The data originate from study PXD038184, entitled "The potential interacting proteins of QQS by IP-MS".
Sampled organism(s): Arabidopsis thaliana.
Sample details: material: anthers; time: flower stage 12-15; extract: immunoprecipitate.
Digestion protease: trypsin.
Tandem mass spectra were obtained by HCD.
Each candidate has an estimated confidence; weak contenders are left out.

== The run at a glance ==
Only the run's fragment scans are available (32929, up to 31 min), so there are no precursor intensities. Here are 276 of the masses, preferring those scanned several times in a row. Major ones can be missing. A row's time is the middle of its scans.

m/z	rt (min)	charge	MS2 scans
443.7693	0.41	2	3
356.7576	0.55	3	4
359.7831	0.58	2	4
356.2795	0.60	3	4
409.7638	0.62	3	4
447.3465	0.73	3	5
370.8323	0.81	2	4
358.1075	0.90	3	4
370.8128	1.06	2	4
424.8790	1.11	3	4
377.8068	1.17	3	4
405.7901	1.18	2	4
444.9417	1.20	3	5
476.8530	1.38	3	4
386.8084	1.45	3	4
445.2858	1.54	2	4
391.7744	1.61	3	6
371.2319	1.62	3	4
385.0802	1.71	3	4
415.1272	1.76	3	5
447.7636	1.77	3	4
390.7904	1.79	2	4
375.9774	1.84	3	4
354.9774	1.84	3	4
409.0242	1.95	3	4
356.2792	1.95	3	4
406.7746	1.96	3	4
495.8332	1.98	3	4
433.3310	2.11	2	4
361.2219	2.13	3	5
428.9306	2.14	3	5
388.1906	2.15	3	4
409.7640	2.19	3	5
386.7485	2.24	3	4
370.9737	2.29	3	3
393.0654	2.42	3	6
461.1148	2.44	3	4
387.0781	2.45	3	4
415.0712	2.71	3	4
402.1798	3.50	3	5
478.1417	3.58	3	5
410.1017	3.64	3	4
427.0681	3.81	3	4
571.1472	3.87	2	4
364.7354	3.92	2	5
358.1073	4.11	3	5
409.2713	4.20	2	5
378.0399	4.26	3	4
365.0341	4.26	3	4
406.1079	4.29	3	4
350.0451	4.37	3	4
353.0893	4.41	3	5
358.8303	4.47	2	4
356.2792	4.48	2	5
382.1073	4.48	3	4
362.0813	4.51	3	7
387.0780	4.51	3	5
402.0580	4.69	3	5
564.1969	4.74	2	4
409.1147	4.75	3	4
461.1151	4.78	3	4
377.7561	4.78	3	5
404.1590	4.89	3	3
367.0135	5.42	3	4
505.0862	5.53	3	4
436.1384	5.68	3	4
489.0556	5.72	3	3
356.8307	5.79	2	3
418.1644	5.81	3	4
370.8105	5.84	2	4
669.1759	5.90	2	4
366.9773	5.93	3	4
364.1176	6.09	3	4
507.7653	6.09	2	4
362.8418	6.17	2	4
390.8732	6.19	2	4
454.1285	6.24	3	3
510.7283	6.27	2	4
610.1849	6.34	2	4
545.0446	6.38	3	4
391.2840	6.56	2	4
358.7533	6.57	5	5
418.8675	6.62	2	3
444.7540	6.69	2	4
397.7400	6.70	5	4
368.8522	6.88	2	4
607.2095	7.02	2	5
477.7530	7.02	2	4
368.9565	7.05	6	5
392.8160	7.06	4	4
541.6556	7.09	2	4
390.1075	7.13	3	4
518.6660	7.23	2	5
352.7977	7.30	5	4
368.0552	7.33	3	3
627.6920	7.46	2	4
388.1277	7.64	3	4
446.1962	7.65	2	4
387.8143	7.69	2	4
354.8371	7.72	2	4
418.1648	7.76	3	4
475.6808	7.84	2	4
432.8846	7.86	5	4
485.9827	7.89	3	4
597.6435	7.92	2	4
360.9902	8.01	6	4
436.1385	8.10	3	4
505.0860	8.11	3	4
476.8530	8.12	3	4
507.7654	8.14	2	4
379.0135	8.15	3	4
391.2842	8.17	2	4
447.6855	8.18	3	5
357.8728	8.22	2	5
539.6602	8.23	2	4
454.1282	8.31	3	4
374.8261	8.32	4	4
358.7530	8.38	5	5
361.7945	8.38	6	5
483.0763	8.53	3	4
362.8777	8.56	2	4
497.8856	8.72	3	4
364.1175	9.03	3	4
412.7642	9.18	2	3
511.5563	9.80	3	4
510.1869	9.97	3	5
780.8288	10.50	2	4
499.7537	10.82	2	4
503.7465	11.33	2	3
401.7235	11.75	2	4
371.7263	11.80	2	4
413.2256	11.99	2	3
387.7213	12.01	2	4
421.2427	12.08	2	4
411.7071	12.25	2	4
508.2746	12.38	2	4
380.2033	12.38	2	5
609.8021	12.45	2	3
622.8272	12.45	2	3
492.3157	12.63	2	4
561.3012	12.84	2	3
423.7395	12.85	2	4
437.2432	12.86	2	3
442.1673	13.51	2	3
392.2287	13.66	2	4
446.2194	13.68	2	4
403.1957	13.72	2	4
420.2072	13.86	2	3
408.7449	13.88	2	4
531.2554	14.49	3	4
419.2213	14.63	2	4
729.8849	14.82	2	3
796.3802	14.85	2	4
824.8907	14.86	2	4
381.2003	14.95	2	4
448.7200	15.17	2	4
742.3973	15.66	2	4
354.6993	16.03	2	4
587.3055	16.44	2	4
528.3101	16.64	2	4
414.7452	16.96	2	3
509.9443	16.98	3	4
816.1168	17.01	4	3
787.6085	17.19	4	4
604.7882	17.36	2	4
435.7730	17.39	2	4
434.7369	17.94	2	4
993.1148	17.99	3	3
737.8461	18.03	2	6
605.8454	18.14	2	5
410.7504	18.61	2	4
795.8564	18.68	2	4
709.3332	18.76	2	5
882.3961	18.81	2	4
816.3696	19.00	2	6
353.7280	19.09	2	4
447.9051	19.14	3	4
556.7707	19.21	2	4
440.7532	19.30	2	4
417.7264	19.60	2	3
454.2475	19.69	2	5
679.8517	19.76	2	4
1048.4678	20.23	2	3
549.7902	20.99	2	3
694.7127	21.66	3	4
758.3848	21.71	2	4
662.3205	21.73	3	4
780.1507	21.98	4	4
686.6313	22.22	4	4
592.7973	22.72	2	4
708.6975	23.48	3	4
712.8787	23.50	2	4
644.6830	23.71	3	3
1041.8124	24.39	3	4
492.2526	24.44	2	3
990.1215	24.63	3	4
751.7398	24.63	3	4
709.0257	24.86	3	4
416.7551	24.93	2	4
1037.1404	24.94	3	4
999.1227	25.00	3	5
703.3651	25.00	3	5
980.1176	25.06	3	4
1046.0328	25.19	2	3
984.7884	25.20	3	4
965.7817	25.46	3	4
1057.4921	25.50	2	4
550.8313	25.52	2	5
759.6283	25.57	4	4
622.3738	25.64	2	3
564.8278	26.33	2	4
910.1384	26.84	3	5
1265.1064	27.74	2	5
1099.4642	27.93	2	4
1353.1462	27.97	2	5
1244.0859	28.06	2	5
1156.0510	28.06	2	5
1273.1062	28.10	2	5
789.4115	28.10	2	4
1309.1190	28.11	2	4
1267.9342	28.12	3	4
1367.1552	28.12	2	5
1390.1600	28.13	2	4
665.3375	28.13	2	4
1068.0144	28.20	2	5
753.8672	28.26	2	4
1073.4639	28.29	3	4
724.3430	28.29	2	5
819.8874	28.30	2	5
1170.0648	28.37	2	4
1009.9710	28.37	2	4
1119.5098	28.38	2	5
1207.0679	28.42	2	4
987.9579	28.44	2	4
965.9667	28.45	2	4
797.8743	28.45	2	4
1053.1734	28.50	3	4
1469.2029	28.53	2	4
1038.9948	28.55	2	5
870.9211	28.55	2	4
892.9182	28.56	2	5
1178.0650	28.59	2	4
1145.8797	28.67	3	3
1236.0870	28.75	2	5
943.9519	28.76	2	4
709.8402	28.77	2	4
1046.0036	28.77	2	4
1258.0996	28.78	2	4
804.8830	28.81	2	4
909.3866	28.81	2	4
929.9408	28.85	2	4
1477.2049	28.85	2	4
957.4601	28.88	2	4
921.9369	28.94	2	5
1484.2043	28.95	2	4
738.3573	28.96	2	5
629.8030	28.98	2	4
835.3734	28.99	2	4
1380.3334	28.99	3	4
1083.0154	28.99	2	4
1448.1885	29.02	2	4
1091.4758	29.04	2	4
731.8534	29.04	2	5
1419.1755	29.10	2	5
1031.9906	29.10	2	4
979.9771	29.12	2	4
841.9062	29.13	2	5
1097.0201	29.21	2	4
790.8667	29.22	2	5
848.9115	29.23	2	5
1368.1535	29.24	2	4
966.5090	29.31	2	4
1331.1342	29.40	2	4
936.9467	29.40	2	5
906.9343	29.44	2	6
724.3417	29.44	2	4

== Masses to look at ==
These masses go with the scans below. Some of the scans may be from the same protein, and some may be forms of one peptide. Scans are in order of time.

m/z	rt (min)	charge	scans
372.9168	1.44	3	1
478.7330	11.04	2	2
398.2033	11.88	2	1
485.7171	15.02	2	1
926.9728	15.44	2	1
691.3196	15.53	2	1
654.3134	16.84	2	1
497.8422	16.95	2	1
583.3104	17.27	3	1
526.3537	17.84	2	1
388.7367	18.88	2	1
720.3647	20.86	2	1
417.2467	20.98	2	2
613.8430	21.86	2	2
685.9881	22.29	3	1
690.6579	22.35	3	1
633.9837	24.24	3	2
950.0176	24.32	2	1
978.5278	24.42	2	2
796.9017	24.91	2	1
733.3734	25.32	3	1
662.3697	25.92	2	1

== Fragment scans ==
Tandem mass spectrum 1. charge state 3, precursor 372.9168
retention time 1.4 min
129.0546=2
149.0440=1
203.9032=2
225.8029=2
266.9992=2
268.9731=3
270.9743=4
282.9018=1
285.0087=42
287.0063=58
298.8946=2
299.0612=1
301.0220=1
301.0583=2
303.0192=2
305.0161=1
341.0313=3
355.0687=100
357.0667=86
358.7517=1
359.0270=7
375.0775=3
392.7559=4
What each peak is: -
Best hit: no peptide assigned

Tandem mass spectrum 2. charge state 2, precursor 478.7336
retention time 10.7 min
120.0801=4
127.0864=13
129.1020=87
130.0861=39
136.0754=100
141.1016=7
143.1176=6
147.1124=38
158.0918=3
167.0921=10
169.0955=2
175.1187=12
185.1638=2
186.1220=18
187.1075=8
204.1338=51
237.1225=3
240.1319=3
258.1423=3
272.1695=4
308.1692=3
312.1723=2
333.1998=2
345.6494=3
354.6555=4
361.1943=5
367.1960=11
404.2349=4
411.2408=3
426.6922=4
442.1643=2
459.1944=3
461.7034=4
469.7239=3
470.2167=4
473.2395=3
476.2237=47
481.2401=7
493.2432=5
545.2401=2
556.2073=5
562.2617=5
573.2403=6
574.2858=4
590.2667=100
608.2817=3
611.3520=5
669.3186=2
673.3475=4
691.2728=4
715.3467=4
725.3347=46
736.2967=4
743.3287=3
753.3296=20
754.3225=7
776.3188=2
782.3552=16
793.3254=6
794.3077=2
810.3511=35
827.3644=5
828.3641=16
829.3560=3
What each peak is: 147.1124 (y1 +K), 204.1338 (y2 +G), 367.1960 (y3 +Y), 481.2401 (y4 +N), 743.3287 (y6 +FD), 361.1943 (b2 +[Carbamidomethyl]-RF), 476.2237 (b3 +D), 590.2667 (b4 +N), 753.3296 (b5 +Y), 810.3511 (b6 +G), 129.1020 (y1-18), 130.0861 (y1-17), 186.1220 (y2-18), 187.1075 (y2-17), 459.1944 (b3-17), 573.2403 (b4-17), 736.2967 (b5-17), 793.3254 (b6-17), 333.1998 (a2), 725.3347 (a5), 782.3552 (a6), 469.7239 (p-18(2+)), 470.2167 (p-17(2+)), 120.0801 (F immonium), 136.0754 (Y immonium)
Best hit: [Carbamidomethyl]-RFDNYGK, 90%

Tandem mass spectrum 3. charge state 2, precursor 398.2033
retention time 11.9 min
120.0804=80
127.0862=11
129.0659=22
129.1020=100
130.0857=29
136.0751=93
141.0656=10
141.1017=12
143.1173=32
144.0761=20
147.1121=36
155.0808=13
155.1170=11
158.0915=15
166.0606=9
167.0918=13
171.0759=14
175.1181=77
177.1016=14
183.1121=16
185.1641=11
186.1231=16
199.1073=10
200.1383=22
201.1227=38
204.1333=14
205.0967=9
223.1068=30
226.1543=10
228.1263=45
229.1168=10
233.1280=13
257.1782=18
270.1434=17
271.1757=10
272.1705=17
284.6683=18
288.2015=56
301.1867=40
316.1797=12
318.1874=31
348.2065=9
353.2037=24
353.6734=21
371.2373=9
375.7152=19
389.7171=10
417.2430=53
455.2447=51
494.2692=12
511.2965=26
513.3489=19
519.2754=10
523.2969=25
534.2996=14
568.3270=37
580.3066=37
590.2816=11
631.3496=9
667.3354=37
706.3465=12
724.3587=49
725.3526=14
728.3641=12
What each peak is: 175.1181 (y1 +R), 288.2015 (y2 +I), 417.2430 (y3 +E), 580.3066 (y4 +Y), 667.3354 (y5 +S), 724.3587 (y6 +G), 129.0659 (b2 +AG), 158.0915 (y1-17), 271.1757 (y2-17), 706.3465 (y6-18), 136.0751 (Y immonium)
Best hit: AGSYEIR, 99%

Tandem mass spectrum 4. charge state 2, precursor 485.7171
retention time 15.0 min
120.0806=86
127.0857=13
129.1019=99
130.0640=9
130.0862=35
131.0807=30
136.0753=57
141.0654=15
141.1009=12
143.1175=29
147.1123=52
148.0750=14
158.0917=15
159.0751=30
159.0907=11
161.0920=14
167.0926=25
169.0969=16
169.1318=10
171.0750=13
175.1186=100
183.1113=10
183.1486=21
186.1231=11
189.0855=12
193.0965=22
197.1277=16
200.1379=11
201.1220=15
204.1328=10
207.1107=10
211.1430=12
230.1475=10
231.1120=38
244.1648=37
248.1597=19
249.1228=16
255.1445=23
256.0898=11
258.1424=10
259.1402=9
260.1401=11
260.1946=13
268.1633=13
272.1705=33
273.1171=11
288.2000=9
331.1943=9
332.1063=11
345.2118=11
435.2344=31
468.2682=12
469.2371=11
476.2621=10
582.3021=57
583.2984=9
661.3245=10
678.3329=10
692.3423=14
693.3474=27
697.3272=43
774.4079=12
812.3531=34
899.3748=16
What each peak is: 175.1186 (y1 +R), 272.1705 (y2 +P), 435.2344 (y3 +Y), 582.3021 (y4 +F), 697.3272 (y5 +D), 812.3531 (y6 +D), 899.3748 (y7 +S), 159.0751 (b2 +AS), 158.0917 (y1-17), 255.1445 (y2-17), 141.0654 (b2-18), 256.0898 (b3-18), 131.0807 (a2), 120.0806 (F immonium), 136.0753 (Y immonium)
Best hit: ASDDFYPR, 99%

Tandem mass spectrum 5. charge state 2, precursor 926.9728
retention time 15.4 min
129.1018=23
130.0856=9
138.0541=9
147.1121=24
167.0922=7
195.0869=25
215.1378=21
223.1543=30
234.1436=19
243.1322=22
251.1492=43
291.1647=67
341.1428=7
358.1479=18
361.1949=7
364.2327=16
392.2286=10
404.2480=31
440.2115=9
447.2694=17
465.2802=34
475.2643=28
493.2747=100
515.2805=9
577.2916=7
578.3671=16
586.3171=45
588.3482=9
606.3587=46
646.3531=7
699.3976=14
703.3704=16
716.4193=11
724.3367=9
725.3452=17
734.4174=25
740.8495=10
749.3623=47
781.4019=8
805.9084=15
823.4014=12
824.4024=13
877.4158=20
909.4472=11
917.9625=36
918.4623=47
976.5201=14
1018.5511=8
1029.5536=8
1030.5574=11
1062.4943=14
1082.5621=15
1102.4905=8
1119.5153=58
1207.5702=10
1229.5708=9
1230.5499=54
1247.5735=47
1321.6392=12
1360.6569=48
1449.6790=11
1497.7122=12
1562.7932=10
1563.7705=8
What each peak is: 147.1121 (y1 +K), 234.1436 (y2 +S), 291.1647 (y3 +G), 404.2480 (y4 +I), 646.3531 (y6 +NQ), 703.3704 (y7 +G), 877.4158 (y8 +C[Propionamide]), 1062.4943 (y10 +GQ), 1119.5153 (y11 +G), 1247.5735 (y12 +Q), 1360.6569 (y13 +I), 1497.7122 (y14 +H), 749.3623 (y14(2+)), 805.9084 (y15(2+) +L), 243.1322 (b2 +EI), 493.2747 (b4 +LH), 606.3587 (b5 +I), 734.4174 (b6 +Q), 976.5201 (b9 +GGQ), 1449.6790 (b13), 725.3452 (b13(2+)), 129.1018 (y1-18), 130.0856 (y1-17), 515.2805 (y5-17), 1102.4905 (y11-17), 1229.5708 (y12-18), 1230.5499 (y12-17), 740.8495 (y14-17(2+)), 475.2643 (b4-18), 588.3482 (b5-18), 215.1378 (a2), 465.2802 (a4), 578.3671 (a5), 917.9625 (p-18(2+)), 223.1543 (internal-LH-28), 251.1492 (internal-LH), 364.2327 (internal-ILH), 918.4623 (p-18(2+) iso1)
Best hit: EILHIQGGQC[Propionamide]GNQIGSK, 90%

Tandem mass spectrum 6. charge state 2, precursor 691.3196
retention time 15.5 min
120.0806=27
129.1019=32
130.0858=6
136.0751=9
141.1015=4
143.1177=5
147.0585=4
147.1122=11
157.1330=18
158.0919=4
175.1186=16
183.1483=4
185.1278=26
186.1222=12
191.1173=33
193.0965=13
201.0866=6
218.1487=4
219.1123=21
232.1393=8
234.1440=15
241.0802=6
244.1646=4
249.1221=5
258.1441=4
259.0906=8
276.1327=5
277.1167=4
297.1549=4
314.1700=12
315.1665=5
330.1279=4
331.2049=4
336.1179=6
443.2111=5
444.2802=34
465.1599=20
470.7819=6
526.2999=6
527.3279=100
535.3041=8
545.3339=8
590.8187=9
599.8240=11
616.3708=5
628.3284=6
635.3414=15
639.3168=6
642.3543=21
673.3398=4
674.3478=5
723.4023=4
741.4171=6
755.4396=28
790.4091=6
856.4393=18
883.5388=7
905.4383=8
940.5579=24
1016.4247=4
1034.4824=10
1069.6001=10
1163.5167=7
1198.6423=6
What each peak is: 147.1122 (y1 +K), 234.1440 (y2 +S), 444.2802 (y4 +PI), 545.3339 (y5 +T), 616.3708 (y6 +A), 790.4091 (y7 +C[Propionamide]), 905.4383 (y8 +D), 1034.4824 (y9 +E), 1163.5167 (y10 +E), 219.1123 (b2 +AF), 129.1019 (y1-18), 130.0858 (y1-17), 191.1173 (a2), 120.0806 (F immonium)
Best hit: AFEEDC[Propionamide]ATPISK, 90%

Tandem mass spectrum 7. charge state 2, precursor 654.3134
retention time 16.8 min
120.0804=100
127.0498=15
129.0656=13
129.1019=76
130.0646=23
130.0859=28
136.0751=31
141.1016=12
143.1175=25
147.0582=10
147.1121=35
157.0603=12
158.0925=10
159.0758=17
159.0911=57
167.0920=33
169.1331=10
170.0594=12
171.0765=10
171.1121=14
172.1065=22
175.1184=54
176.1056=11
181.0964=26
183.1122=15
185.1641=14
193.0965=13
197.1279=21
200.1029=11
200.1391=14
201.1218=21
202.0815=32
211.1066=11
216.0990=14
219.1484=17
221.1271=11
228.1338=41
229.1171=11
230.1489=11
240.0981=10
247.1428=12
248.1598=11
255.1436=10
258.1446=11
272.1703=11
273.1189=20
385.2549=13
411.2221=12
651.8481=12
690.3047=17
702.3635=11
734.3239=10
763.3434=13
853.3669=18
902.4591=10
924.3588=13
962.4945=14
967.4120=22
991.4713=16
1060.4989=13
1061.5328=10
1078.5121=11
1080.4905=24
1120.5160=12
What each peak is: 175.1184 (y1 +R), 690.3047 (y5), 853.3669 (y6 +Y), 967.4120 (y7 +N), 1080.4905 (y8 +L), 228.1338 (b2 +LN), 158.0925 (y1-17), 211.1066 (b2-17), 200.1391 (a2), 136.0751 (Y immonium)
Best hit: LNLNYEEAE[Carbamidomethyl]R, 25% or LNLNYEE[Carbamidomethyl]AER, 25% or LNLNYE[Carbamidomethyl]EAER, 25% or anything else, 25%
The site of the modification is ambiguous.

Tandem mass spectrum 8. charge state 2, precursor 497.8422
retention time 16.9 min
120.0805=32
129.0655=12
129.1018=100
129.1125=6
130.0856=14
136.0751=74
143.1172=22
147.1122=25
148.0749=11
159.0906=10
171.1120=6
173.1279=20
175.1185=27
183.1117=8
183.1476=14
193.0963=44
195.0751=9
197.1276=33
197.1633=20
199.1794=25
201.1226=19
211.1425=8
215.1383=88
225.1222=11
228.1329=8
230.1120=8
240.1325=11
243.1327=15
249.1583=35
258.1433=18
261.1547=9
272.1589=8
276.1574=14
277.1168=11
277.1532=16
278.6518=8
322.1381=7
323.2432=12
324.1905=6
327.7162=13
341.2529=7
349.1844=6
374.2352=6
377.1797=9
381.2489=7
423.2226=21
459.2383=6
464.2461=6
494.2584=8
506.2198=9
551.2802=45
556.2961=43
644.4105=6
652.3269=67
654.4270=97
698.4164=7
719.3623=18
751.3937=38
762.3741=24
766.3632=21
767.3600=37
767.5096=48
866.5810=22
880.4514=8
What each peak is: 175.1185 (y1 +R), 654.4270 (y6), 327.7162 (y6(2+)), 767.5096 (y7 +L), 866.5810 (y8 +V), 341.2529 (b3 +KVL), 211.1425 (b2-17), 323.2432 (b3-18), 129.1125 (R immonium)
Best hit: KVLPAVIVR, 95%

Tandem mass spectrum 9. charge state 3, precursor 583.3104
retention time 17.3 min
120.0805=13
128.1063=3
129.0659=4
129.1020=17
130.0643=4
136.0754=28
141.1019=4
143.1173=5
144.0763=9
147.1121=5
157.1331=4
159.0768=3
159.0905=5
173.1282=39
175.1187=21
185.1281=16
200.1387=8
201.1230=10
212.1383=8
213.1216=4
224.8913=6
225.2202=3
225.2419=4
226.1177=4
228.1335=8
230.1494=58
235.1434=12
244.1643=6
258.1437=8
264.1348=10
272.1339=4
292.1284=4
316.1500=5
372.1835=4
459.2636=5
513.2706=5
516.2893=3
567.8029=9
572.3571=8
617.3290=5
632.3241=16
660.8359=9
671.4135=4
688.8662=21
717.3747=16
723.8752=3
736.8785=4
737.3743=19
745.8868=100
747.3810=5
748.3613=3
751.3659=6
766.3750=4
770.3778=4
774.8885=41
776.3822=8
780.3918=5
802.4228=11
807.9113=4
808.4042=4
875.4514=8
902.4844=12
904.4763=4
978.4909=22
What each peak is: 175.1187 (y1 +R), 516.2893 (y4 +NLN), 617.3290 (y5 +T), 780.3918 (y6 +Y), 978.4909 (y8 +PT), 567.8029 (y9(2+) +R), 632.3241 (y10(2+) +E), 688.8662 (y11(2+) +I), 745.8868 (y12(2+) +N), 802.4228 (y13(2+) +L), 258.1437 (b2 +[Carbamidomethyl]-SL), 372.1835 (b3 +N), 272.1339 (y2-17), 736.8785 (y12-18(2+)), 737.3743 (y12-17(2+)), 230.1494 (a2), 200.1387 (internal-LN-28), 228.1335 (internal-LN), 136.0754 (Y immonium)
Best hit: [Carbamidomethyl]-SLNIERPTYTNLNR, 80% or anything else, 20%

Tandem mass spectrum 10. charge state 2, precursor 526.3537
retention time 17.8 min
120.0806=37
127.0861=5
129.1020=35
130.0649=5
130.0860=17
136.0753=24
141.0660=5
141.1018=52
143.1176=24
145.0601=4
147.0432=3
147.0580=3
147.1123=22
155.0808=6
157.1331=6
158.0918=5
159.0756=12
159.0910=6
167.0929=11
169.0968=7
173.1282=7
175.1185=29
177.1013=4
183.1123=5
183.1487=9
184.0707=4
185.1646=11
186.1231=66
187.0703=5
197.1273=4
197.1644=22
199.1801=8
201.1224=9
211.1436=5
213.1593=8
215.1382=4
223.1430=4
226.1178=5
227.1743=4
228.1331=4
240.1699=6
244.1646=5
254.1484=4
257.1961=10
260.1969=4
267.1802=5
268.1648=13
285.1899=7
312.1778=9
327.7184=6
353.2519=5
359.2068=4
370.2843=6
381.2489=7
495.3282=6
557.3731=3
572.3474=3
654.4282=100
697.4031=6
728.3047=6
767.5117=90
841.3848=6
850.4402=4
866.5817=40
Relative to scan 8, the neutral mass is about 57.02 Da heavier. The peaks in common include scan 8's y1, y6, y6(2+), y7 and y8.
What each peak is: 175.1185 (y1 +R), 557.3731 (y5), 654.4282 (y6 +P), 327.7184 (y6(2+)), 767.5117 (y7 +L), 866.5817 (y8 +V), 186.1231 (b1 +[Carbamidomethyl]-K), 285.1899 (b2 +V), 495.3282 (b4 +LP), 158.0918 (y1-17), 267.1802 (b2-18), 268.1648 (b2-17), 381.2489 (b3-17), 257.1961 (a2), 370.2843 (a3), 141.1018 (internal-PA-28), 169.0968 (internal-PA), 183.1487 (internal-LP-28), 185.1646 (internal-VL-28), 211.1436 (internal-LP), 213.1593 (internal-VL)
Best hit: [Carbamidomethyl]-KVLPAVIVR, 70% or K[Carbamidomethyl]VLPAVIVR, 20%
The site of the modification is ambiguous.

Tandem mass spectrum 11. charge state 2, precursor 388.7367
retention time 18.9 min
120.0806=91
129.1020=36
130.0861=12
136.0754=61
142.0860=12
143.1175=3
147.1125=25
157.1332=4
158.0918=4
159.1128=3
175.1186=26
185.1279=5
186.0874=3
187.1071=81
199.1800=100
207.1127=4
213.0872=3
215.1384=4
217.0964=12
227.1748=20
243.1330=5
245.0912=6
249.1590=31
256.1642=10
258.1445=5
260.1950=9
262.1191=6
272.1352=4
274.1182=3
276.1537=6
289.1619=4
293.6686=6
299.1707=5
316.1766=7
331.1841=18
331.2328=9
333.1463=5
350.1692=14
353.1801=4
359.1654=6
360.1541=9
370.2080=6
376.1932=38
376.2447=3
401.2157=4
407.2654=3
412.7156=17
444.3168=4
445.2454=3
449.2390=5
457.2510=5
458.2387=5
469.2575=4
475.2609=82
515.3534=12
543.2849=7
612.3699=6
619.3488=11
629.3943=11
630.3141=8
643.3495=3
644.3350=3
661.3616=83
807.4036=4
What each peak is: 147.1125 (y1 +K), 260.1950 (y2 +I), 331.2328 (y3 +A), 444.3168 (y4 +L), 515.3534 (y5 +A), 629.3943 (y6 +N), 262.1191 (b2 +FN), 129.1020 (y1-18), 130.0861 (y1-17), 612.3699 (y6-17), 245.0912 (b2-17), 120.0806 (F immonium)
Best hit: FNALAIK, 95%

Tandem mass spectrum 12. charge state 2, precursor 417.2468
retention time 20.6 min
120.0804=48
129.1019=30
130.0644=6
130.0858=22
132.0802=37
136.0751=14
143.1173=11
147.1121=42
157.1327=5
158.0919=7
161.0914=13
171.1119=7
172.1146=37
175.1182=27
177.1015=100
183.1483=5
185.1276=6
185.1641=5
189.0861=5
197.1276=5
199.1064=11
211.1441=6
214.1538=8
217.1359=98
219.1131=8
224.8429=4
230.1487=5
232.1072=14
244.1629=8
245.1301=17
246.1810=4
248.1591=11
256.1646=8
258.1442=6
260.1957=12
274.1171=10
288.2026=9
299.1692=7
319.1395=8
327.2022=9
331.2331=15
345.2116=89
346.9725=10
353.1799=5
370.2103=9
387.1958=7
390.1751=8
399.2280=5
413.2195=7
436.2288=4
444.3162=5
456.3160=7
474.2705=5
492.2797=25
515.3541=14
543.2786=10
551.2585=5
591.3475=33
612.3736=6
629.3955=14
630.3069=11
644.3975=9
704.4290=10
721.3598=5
Compared with scan 11, this peptide measures about 57.02 Da heavier. Shared peaks include that scan's y1, y2, y3, y4, y5 and y6. Shifted by that mass: scan 11's b2 to 319.1395.
What each peak is: 147.1121 (y1 +K), 260.1957 (y2 +I), 331.2331 (y3 +A), 444.3162 (y4 +L), 515.3541 (y5 +A), 629.3955 (y6 +N), 319.1395 (b2 +[Carbamidomethyl]-FN), 390.1751 (b3 +A), 129.1019 (y1-18), 130.0858 (y1-17), 612.3736 (y6-17), 177.1015 (a1), 256.1646 (internal-ALA), 299.1692 (internal-NAL), 120.0804 (F immonium)
Best hit: [Carbamidomethyl]-FNALAIK, 85% or anything else, 15%

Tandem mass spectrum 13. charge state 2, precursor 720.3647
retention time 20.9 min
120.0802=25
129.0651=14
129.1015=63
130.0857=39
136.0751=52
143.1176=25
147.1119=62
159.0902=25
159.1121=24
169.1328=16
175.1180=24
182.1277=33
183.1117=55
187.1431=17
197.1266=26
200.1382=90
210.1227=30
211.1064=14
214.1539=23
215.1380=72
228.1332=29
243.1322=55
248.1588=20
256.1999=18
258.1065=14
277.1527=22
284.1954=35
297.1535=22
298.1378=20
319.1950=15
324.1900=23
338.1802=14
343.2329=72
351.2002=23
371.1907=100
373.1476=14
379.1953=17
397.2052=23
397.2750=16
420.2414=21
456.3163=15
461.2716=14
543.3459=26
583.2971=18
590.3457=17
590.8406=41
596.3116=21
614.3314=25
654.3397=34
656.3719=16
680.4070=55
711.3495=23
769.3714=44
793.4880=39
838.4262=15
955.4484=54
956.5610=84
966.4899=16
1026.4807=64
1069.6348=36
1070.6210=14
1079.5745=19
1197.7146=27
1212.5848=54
What each peak is: 147.1119 (y1 +K), 248.1588 (y2 +T), 319.1950 (y3 +A), 420.2414 (y4 +T), 583.2971 (y5 +Y), 654.3397 (y6 +A), 769.3714 (y7 +D), 955.4484 (y8 +W), 1026.4807 (y9 +A), 1212.5848 (y11 +SV), 228.1332 (b2 +QV), 129.1015 (y1-18), 130.0857 (y1-17), 210.1227 (b2-18), 211.1064 (b2-17), 297.1535 (b3-18), 298.1378 (b3-17), 397.2052 (b4-17), 200.1382 (a2), 711.3495 (p-18(2+)), 373.1476 (internal-AWD), 136.0751 (Y immonium), 159.0902 (W immonium)
Best hit: QVSVAWDAYTATK, 99%

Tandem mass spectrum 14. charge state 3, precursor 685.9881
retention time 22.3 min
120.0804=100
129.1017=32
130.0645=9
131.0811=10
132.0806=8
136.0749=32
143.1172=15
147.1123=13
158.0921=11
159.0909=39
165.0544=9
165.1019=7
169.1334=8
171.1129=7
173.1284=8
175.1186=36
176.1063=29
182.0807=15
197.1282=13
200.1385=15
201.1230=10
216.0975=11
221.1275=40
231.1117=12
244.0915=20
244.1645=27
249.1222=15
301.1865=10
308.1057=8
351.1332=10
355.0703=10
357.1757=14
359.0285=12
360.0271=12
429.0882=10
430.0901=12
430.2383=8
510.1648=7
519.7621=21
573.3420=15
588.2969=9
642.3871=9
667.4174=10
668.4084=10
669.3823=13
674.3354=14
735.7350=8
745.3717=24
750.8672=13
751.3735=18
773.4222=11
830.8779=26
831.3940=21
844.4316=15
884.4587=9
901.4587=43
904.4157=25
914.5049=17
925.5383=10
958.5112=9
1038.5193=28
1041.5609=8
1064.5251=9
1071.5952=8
What each peak is: 175.1186 (y1 +R), 674.3354 (y6), 745.3717 (y7 +A), 844.4316 (y8 +V), 901.4587 (y9 +G), 1038.5193 (y10 +H), 519.7621 (y10(2+)), 750.8672 (y14(2+)), 830.8779 (y15(2+) +C[Carbamidomethyl]), 904.4157 (y16(2+) +F), 249.1222 (b2 +FT), 158.0921 (y1-17), 231.1117 (b2-18), 221.1275 (a2), 143.1172 (internal-VA-28), 171.1129 (internal-VA), 308.1057 (internal-FC[Carbamidomethyl]), 510.1648 (internal-C[Carbamidomethyl]YDA), 120.0804 (F immonium), 136.0749 (Y immonium), 751.3735 (y14(2+) iso1)
Best hit: FTFC[Carbamidomethyl]YDALHGVAGAYAHR, 99%

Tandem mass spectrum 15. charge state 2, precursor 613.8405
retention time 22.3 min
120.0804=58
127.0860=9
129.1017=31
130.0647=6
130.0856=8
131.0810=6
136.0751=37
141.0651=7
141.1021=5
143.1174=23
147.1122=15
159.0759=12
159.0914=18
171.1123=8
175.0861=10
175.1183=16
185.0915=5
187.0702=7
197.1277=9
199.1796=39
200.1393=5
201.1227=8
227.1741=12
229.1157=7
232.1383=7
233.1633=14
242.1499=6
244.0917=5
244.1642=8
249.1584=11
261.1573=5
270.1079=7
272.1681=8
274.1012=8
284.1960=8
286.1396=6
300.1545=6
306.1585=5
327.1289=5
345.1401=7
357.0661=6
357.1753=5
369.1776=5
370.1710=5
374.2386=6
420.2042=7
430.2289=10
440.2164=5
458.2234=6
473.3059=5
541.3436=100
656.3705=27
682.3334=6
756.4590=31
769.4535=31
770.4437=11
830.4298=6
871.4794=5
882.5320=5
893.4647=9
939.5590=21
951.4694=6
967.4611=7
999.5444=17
What each peak is: 175.1183 (y1 +R), 232.1383 (y2 +G), 541.3436 (y5 +PVI), 656.3705 (y6 +D), 769.4535 (y7 +I), 882.5320 (y8 +L), 939.5590 (y9 +G), 159.0759 (b2 +AS), 345.1401 (b4 +EG), 458.2234 (b5 +L), 141.0651 (b2-18), 270.1079 (b3-18), 327.1289 (b4-18), 440.2164 (b5-18), 131.0810 (a2), 430.2289 (a5), 274.1012 (internal-SEG), 284.1960 (internal-GLI), 300.1545 (internal-EGL)
Best hit: ASEGLIDPVIGR, 99%

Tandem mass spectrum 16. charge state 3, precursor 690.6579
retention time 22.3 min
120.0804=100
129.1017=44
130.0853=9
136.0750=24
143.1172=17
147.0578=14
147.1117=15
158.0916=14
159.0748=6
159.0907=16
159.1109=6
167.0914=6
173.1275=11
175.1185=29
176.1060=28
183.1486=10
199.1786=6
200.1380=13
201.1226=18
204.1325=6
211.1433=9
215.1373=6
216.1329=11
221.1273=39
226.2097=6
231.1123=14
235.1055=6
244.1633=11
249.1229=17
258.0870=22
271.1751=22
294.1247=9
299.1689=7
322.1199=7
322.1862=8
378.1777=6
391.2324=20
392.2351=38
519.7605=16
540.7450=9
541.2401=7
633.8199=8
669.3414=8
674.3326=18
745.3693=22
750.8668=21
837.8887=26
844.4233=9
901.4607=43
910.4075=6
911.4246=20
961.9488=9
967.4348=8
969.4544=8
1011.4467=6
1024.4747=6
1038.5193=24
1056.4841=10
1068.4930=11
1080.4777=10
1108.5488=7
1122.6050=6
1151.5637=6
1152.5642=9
Compared with scan 14, this peptide measures about 14.01 Da heavier. The peaks in common include that scan's b2, y1, y6, y7, y9, y10, y10(2+) and y14(2+). Shifted by that mass, divided by the ion's charge: that scan's y15(2+) to 837.8887, y16(2+) to 911.4246.
What each peak is: 175.1185 (y1 +R), 674.3326 (y6), 745.3693 (y7 +A), 901.4607 (y9 +GV), 1038.5193 (y10 +H), 519.7605 (y10(2+)), 669.3414 (y13(2+) +DAL), 750.8668 (y14(2+) +Y), 837.8887 (y15(2+) +C[Propionamide]), 911.4246 (y16(2+) +F), 961.9488 (y17(2+) +T), 249.1229 (b2 +FT), 158.0916 (y1-17), 231.1123 (b2-18), 378.1777 (b3-18), 221.1273 (a2), 235.1055 (internal-AY), 294.1247 (internal-FC[Propionamide]-28), 299.1689 (internal-VAGA), 322.1199 (internal-FC[Propionamide]), 322.1862 (internal-ALH), 120.0804 (F immonium), 136.0750 (Y immonium)
Best hit: FTFC[Propionamide]YDALHGVAGAYAHR, 90%

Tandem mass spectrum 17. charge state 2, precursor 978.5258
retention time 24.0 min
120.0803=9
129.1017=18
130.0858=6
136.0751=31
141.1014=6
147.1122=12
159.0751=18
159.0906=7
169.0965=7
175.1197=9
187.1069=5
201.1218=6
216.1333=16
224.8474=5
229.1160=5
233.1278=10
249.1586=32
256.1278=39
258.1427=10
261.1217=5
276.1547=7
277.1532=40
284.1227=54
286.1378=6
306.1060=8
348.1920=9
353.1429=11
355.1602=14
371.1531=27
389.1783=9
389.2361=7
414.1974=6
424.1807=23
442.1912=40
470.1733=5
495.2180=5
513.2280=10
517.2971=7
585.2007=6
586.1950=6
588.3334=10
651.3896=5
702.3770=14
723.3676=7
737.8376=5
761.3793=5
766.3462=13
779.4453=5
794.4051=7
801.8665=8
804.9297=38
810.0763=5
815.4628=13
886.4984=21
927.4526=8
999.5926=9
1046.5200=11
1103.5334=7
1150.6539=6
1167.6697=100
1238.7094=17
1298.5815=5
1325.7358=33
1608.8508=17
What each peak is: 147.1122 (y1 +K), 276.1547 (y2 +E), 389.2361 (y3 +I), 517.2971 (y4 +Q), 588.3334 (y5 +A), 702.3770 (y6 +N), 815.4628 (y7 +L), 886.4984 (y8 +A), 999.5926 (y9 +L), 1167.6697 (y11 +PA), 1238.7094 (y12 +A), 1325.7358 (y13 +S), 1608.8508 (y15 +PE[Carbamidomethyl]), 804.9297 (y15(2+)), 277.1532 (b2 +LY), 348.1920 (b3 +A), 129.1017 (y1-18), 130.0858 (y1-17), 258.1427 (y2-18), 1150.6539 (y11-17), 249.1586 (a2), 141.1014 (internal-AP-28), 159.0751 (internal-SA), 169.0965 (internal-AP), 256.1278 (internal-SAP), 284.1227 (internal-PE[Carbamidomethyl]), 353.1429 (internal-PE[Carbamidomethyl]S-18), 355.1602 (internal-APE[Carbamidomethyl]), 371.1531 (internal-PE[Carbamidomethyl]S), 442.1912 (internal-APE[Carbamidomethyl]S), 136.0751 (Y immonium)
Best hit: LYAPE[Carbamidomethyl]SAPALALNAQIEK, 75% or anything else, 25%

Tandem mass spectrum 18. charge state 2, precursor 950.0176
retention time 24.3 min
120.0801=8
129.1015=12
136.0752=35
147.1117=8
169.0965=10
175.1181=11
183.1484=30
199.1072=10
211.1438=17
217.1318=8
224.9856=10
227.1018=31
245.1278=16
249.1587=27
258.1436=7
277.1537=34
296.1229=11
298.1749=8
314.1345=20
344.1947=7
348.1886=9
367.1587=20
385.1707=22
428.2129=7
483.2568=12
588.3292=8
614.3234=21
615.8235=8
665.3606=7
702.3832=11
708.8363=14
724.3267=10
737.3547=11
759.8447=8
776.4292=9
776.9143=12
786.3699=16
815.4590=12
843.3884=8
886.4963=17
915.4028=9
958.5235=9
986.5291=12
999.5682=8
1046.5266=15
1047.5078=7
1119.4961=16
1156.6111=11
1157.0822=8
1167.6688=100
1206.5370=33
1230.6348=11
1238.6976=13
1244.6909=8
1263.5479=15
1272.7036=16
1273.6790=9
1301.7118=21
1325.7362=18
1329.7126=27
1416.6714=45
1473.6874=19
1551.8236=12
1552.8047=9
What each peak is: 147.1117 (y1 +K), 588.3292 (y5), 702.3832 (y6 +N), 815.4590 (y7 +L), 886.4963 (y8 +A), 999.5682 (y9 +L), 1167.6688 (y11 +PA), 1238.6976 (y12 +A), 1325.7362 (y13 +S), 1551.8236 (y15 +PE), 776.4292 (y15(2+)), 277.1537 (b2 +LY), 348.1886 (b3 +A), 129.1015 (y1-18), 258.1436 (y2-18), 249.1587 (a2), 296.1229 (internal-PES-18), 314.1345 (internal-PES), 385.1707 (internal-APES), 136.0752 (Y immonium)
Best hit: LYAPESAPALALNAQIEK, 99%

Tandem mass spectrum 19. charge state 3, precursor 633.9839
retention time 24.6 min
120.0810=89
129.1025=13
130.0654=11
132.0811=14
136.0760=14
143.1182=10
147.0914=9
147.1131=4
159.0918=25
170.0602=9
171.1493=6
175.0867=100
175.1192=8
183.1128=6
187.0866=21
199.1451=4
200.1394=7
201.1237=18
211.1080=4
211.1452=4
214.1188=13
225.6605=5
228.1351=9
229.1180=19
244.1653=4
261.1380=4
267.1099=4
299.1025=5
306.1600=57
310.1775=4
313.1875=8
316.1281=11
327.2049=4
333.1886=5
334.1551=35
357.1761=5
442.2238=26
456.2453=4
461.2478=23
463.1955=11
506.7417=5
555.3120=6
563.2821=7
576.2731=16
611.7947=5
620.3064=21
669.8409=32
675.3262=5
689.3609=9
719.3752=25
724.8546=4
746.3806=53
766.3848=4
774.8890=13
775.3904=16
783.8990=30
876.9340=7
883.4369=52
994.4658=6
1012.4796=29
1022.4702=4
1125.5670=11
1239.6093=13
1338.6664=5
What each peak is: 175.1192 (y1 +R), 333.1886 (y3 +TG), 461.2478 (y4 +Q), 576.2731 (y5 +D), 689.3609 (y6 +I), 746.3806 (y7 +G), 883.4369 (y8 +H), 442.2238 (y8(2+)), 1012.4796 (y9 +E), 506.7417 (y9(2+)), 1125.5670 (y10 +L), 563.2821 (y10(2+)), 1239.6093 (y11 +N), 620.3064 (y11(2+)), 1338.6664 (y12 +V), 669.8409 (y12(2+)), 719.3752 (y13(2+) +V), 783.8990 (y14(2+) +E), 876.9340 (y15(2+) +W), 334.1551 (b2 +FW), 463.1955 (b3 +E), 994.4658 (y9-18), 611.7947 (y11-17(2+)), 774.8890 (y14-18(2+)), 306.1600 (a2), 171.1493 (internal-VV-28), 199.1451 (internal-VV), 200.1394 (internal-NL-28), 201.1237 (internal-EV-28), 211.1080 (internal-EV-18), 214.1188 (internal-VN), 228.1351 (internal-NL), 229.1180 (internal-EV), 267.1099 (internal-EH), 313.1875 (internal-VVN), 316.1281 (internal-WE), 327.2049 (internal-VNL), 357.1761 (internal-NLE), 456.2453 (internal-VNLE), 120.0810 (F immonium), 159.0918 (W immonium), 775.3904 (y14-18(2+) iso1)
Best hit: FWEVVNLEHGIDQTGR, 99%

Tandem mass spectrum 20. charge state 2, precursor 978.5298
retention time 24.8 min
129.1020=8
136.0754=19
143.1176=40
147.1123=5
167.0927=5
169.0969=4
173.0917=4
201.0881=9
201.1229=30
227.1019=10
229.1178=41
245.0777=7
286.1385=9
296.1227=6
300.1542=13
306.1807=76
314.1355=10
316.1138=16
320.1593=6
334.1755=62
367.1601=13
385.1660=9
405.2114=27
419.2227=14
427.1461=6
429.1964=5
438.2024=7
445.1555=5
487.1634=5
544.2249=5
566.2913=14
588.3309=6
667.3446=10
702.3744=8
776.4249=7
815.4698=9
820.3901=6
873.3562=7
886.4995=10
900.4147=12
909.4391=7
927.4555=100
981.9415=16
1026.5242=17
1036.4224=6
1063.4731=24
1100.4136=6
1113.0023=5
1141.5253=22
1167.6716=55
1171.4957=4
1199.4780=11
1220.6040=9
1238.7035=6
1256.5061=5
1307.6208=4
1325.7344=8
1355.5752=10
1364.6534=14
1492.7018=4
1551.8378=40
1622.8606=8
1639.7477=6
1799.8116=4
Relative to scan 18, the neutral mass is about 57.02 Da heavier. Shared peaks include that scan's y6, y7, y8, y11, y12, y13, y15 and y15(2+). Shifted by that mass: that scan's b2 to 334.1755, b3 to 405.2114.
What each peak is: 147.1123 (y1 +K), 588.3309 (y5), 702.3744 (y6 +N), 815.4698 (y7 +L), 886.4995 (y8 +A), 1167.6716 (y11 +PAL), 1238.7035 (y12 +A), 1325.7344 (y13 +S), 1551.8378 (y15 +PE), 776.4249 (y15(2+)), 1622.8606 (y16 +A), 334.1755 (b2 +[Carbamidomethyl]-LY), 405.2114 (b3 +A), 129.1020 (y1-18), 143.1176 (a1), 306.1807 (a2), 169.0969 (internal-AP), 227.1019 (internal-PE), 296.1227 (internal-PES-18), 314.1355 (internal-PES), 136.0754 (Y immonium)
Best hit: [Carbamidomethyl]-LYAPESAPALALNAQIEK, 70% or anything else, 30%

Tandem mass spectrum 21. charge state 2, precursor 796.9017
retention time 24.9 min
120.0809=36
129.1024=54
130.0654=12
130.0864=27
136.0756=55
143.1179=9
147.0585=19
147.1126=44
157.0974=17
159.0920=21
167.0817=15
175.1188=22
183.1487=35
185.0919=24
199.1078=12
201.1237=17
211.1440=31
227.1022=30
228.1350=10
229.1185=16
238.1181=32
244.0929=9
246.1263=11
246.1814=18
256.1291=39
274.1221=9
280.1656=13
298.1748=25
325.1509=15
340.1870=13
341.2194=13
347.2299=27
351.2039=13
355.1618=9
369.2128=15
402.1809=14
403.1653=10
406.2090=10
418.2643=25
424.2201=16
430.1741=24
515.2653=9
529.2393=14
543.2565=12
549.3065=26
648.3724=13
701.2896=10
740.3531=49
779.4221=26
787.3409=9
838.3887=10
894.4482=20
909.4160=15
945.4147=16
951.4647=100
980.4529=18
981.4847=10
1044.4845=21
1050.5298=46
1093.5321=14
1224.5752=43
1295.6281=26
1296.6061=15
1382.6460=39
What each peak is: 147.1126 (y1 +K), 246.1814 (y2 +V), 347.2299 (y3 +T), 418.2643 (y4 +A), 549.3065 (y5 +M), 648.3724 (y6 +V), 779.4221 (y7 +M), 894.4482 (y8 +D), 951.4647 (y9 +G), 1050.5298 (y10 +V), 1224.5752 (y11 +C[Propionamide]), 1295.6281 (y12 +A), 1382.6460 (y13 +S), 740.3531 (y14(2+) +P), 211.1440 (b2 +LP), 298.1748 (b3 +S), 369.2128 (b4 +A), 543.2565 (b5 +C[Propionamide]), 945.4147 (b9), 1044.4845 (b10 +V), 129.1024 (y1-18), 130.0864 (y1-17), 280.1656 (b3-18), 351.2039 (b4-18), 183.1487 (a2), 341.2194 (a4), 515.2653 (a5), 157.0974 (internal-VG), 167.0817 (internal-PS-18), 185.0919 (internal-PS), 201.1237 (internal-TV), 238.1181 (internal-PSA-18), 246.1263 (internal-C[Propionamide]V-28), 256.1291 (internal-PSA), 274.1221 (internal-C[Propionamide]V), 402.1809 (internal-AC[Propionamide]VG), 403.1653 (internal-VGDM), 430.1741 (internal-PSAC[Propionamide]), 529.2393 (internal-PSAC[Propionamide]V)
Best hit: LPSAC[Propionamide]VGDMVMATVK, 90%

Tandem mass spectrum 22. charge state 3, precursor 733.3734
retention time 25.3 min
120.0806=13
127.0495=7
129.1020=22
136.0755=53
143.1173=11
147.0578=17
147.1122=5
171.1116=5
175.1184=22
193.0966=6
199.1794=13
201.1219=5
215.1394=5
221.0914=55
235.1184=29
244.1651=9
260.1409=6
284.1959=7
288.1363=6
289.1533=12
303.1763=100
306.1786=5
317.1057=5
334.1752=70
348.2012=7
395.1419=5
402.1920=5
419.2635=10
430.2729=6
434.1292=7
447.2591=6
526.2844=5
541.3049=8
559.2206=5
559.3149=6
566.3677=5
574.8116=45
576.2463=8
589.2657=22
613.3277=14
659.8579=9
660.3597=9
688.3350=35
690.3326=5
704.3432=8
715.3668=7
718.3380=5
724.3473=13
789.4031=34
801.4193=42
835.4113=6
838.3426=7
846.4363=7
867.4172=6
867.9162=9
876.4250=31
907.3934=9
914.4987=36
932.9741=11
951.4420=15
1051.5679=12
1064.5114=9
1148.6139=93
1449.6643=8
What each peak is: 175.1184 (y1 +R), 303.1763 (y2 +Q), 589.2657 (y5 +NGD), 688.3350 (y6 +V), 801.4193 (y7 +I), 914.4987 (y8 +L), 1051.5679 (y9 +H), 526.2844 (y9(2+)), 1148.6139 (y10 +P), 574.8116 (y10(2+)), 659.8579 (y12(2+) +GL), 789.4031 (y15(2+) +GSD), 876.4250 (y16(2+) +C[Propionamide]), 932.9741 (y17(2+) +L), 221.0914 (b2 +YG), 334.1752 (b3 +L), 447.2591 (b4 +L), 867.4172 (y16-18(2+)), 867.9162 (y16-17(2+)), 193.0966 (a2), 306.1786 (a3), 419.2635 (a4), 143.1173 (internal-GL-28), 171.1116 (internal-GL), 235.1184 (internal-PH), 260.1409 (internal-LC[Propionamide]-28), 284.1959 (internal-GLL), 288.1363 (internal-LC[Propionamide]), 317.1057 (internal-GSDG), 348.2012 (internal-LPH), 434.1292 (internal-C[Propionamide]GSD), 136.0755 (Y immonium), 660.3597 (y12(2+) iso1)
Best hit: YGLLC[Propionamide]GSDGLPHLIVNGDQR, 90%

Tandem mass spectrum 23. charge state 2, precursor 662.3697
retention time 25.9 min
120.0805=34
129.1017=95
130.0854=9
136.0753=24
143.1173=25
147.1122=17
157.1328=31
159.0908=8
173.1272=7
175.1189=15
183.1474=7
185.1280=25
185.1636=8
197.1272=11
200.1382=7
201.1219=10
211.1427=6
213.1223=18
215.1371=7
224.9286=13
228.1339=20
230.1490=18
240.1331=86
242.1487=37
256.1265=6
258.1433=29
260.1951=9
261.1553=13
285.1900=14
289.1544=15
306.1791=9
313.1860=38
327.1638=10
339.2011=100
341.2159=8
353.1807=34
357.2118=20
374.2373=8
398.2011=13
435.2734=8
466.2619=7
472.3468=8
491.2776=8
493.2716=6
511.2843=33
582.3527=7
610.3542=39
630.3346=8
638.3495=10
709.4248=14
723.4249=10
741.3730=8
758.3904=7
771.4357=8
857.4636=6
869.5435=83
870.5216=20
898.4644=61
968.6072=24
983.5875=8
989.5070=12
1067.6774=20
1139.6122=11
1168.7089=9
What each peak is: 147.1122 (y1 +K), 260.1951 (y2 +L), 491.2776 (y5 +SSG), 638.3495 (y6 +F), 898.4644 (y8 +PY), 1139.6122 (y11 +GAI), 185.1280 (b2 +AI), 242.1487 (b3 +G), 313.1860 (b4 +A), 129.1017 (y1-18), 130.0854 (y1-17), 989.5070 (b10-18), 157.1328 (a2), 285.1900 (a4), 240.1331 (internal-SGL-18), 258.1433 (internal-SGL), 339.2011 (internal-GAIP), 120.0805 (F immonium), 136.0753 (Y immonium)
Best hit: AIGAIPYFSSGLK, 99%

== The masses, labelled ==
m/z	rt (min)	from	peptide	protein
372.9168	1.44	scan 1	unassigned	-
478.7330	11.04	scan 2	[Carbamidomethyl]-RFDNYGK	PSAF
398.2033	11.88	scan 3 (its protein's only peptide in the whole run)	AGSYEIR	AP2M (rests on one peptide)
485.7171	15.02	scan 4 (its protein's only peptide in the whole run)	ASDDFYPR	RFS2 (or a close relative) (rests on one peptide)
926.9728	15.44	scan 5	EILHIQGGQC[Propionamide]GNQIGSK	TUBB7 (or a close relative)
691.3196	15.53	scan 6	AFEEDC[Propionamide]ATPISK	HXK1
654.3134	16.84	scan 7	LNLNYEEAE[Carbamidomethyl]R (only a guess)	TIF3E1, if the peptide is right
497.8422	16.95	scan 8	KVLPAVIVR	RPL23A
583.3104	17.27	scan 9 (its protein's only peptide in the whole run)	[Carbamidomethyl]-SLNIERPTYTNLNR (uncertain)	TUBA6, if the peptide is right (rests on one peptide)
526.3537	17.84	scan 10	[Carbamidomethyl]-KVLPAVIVR (site uncertain)	RPL23A
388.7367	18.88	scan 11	FNALAIK	RPS13
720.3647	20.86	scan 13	QVSVAWDAYTATK	UGD3
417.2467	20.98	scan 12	[Carbamidomethyl]-FNALAIK	RPS13
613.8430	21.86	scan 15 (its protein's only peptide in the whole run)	ASEGLIDPVIGR	CLPD (rests on one peptide)
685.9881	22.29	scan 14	FTFC[Carbamidomethyl]YDALHGVAGAYAHR	At1g23190 (or a close relative)
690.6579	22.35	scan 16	FTFC[Propionamide]YDALHGVAGAYAHR	At1g23190 (or a close relative)
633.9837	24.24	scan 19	FWEVVNLEHGIDQTGR	TUBB7
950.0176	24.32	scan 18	LYAPESAPALALNAQIEK	PSAF
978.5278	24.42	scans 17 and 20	LYAPE[Carbamidomethyl]SAPALALNAQIEK (uncertain)	PSAF, if the peptide is right
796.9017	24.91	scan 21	LPSAC[Propionamide]VGDMVMATVK	RPL23A
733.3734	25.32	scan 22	YGLLC[Propionamide]GSDGLPHLIVNGDQR	PSAF
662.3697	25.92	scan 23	AIGAIPYFSSGLK	At1g23190

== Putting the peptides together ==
- Scans 2, 18 and 22: 3 peptides of Photosystem I reaction center subunit III, chloroplastic (PSAF, Q9SHE8). These scans cover residues 98-115 and 119-145 of its 221 residues. Scans 17 and 20 may belong here too.
- Scans 5 and 19: 2 peptides of Tubulin beta-7 chain (TUBB7, P29515). These scans cover residues 3-35 of its 449 residues. 1 of the peptides could also come from a close relative.
- Scans 8, 10 and 21: 2 peptides of Large ribosomal subunit protein uL14x/uL14z/uL14y (RPL23A, P49690). These scans cover residues 52-66 and 75-83 of its 140 residues.
- Scans 14, 16 and 23: 2 peptides of Probable phosphoglucomutase, cytoplasmic 1 (At1g23190, O49299). These scans cover residues 222-239 and 327-339 of its 583 residues. 1 of the peptides could also come from a close relative.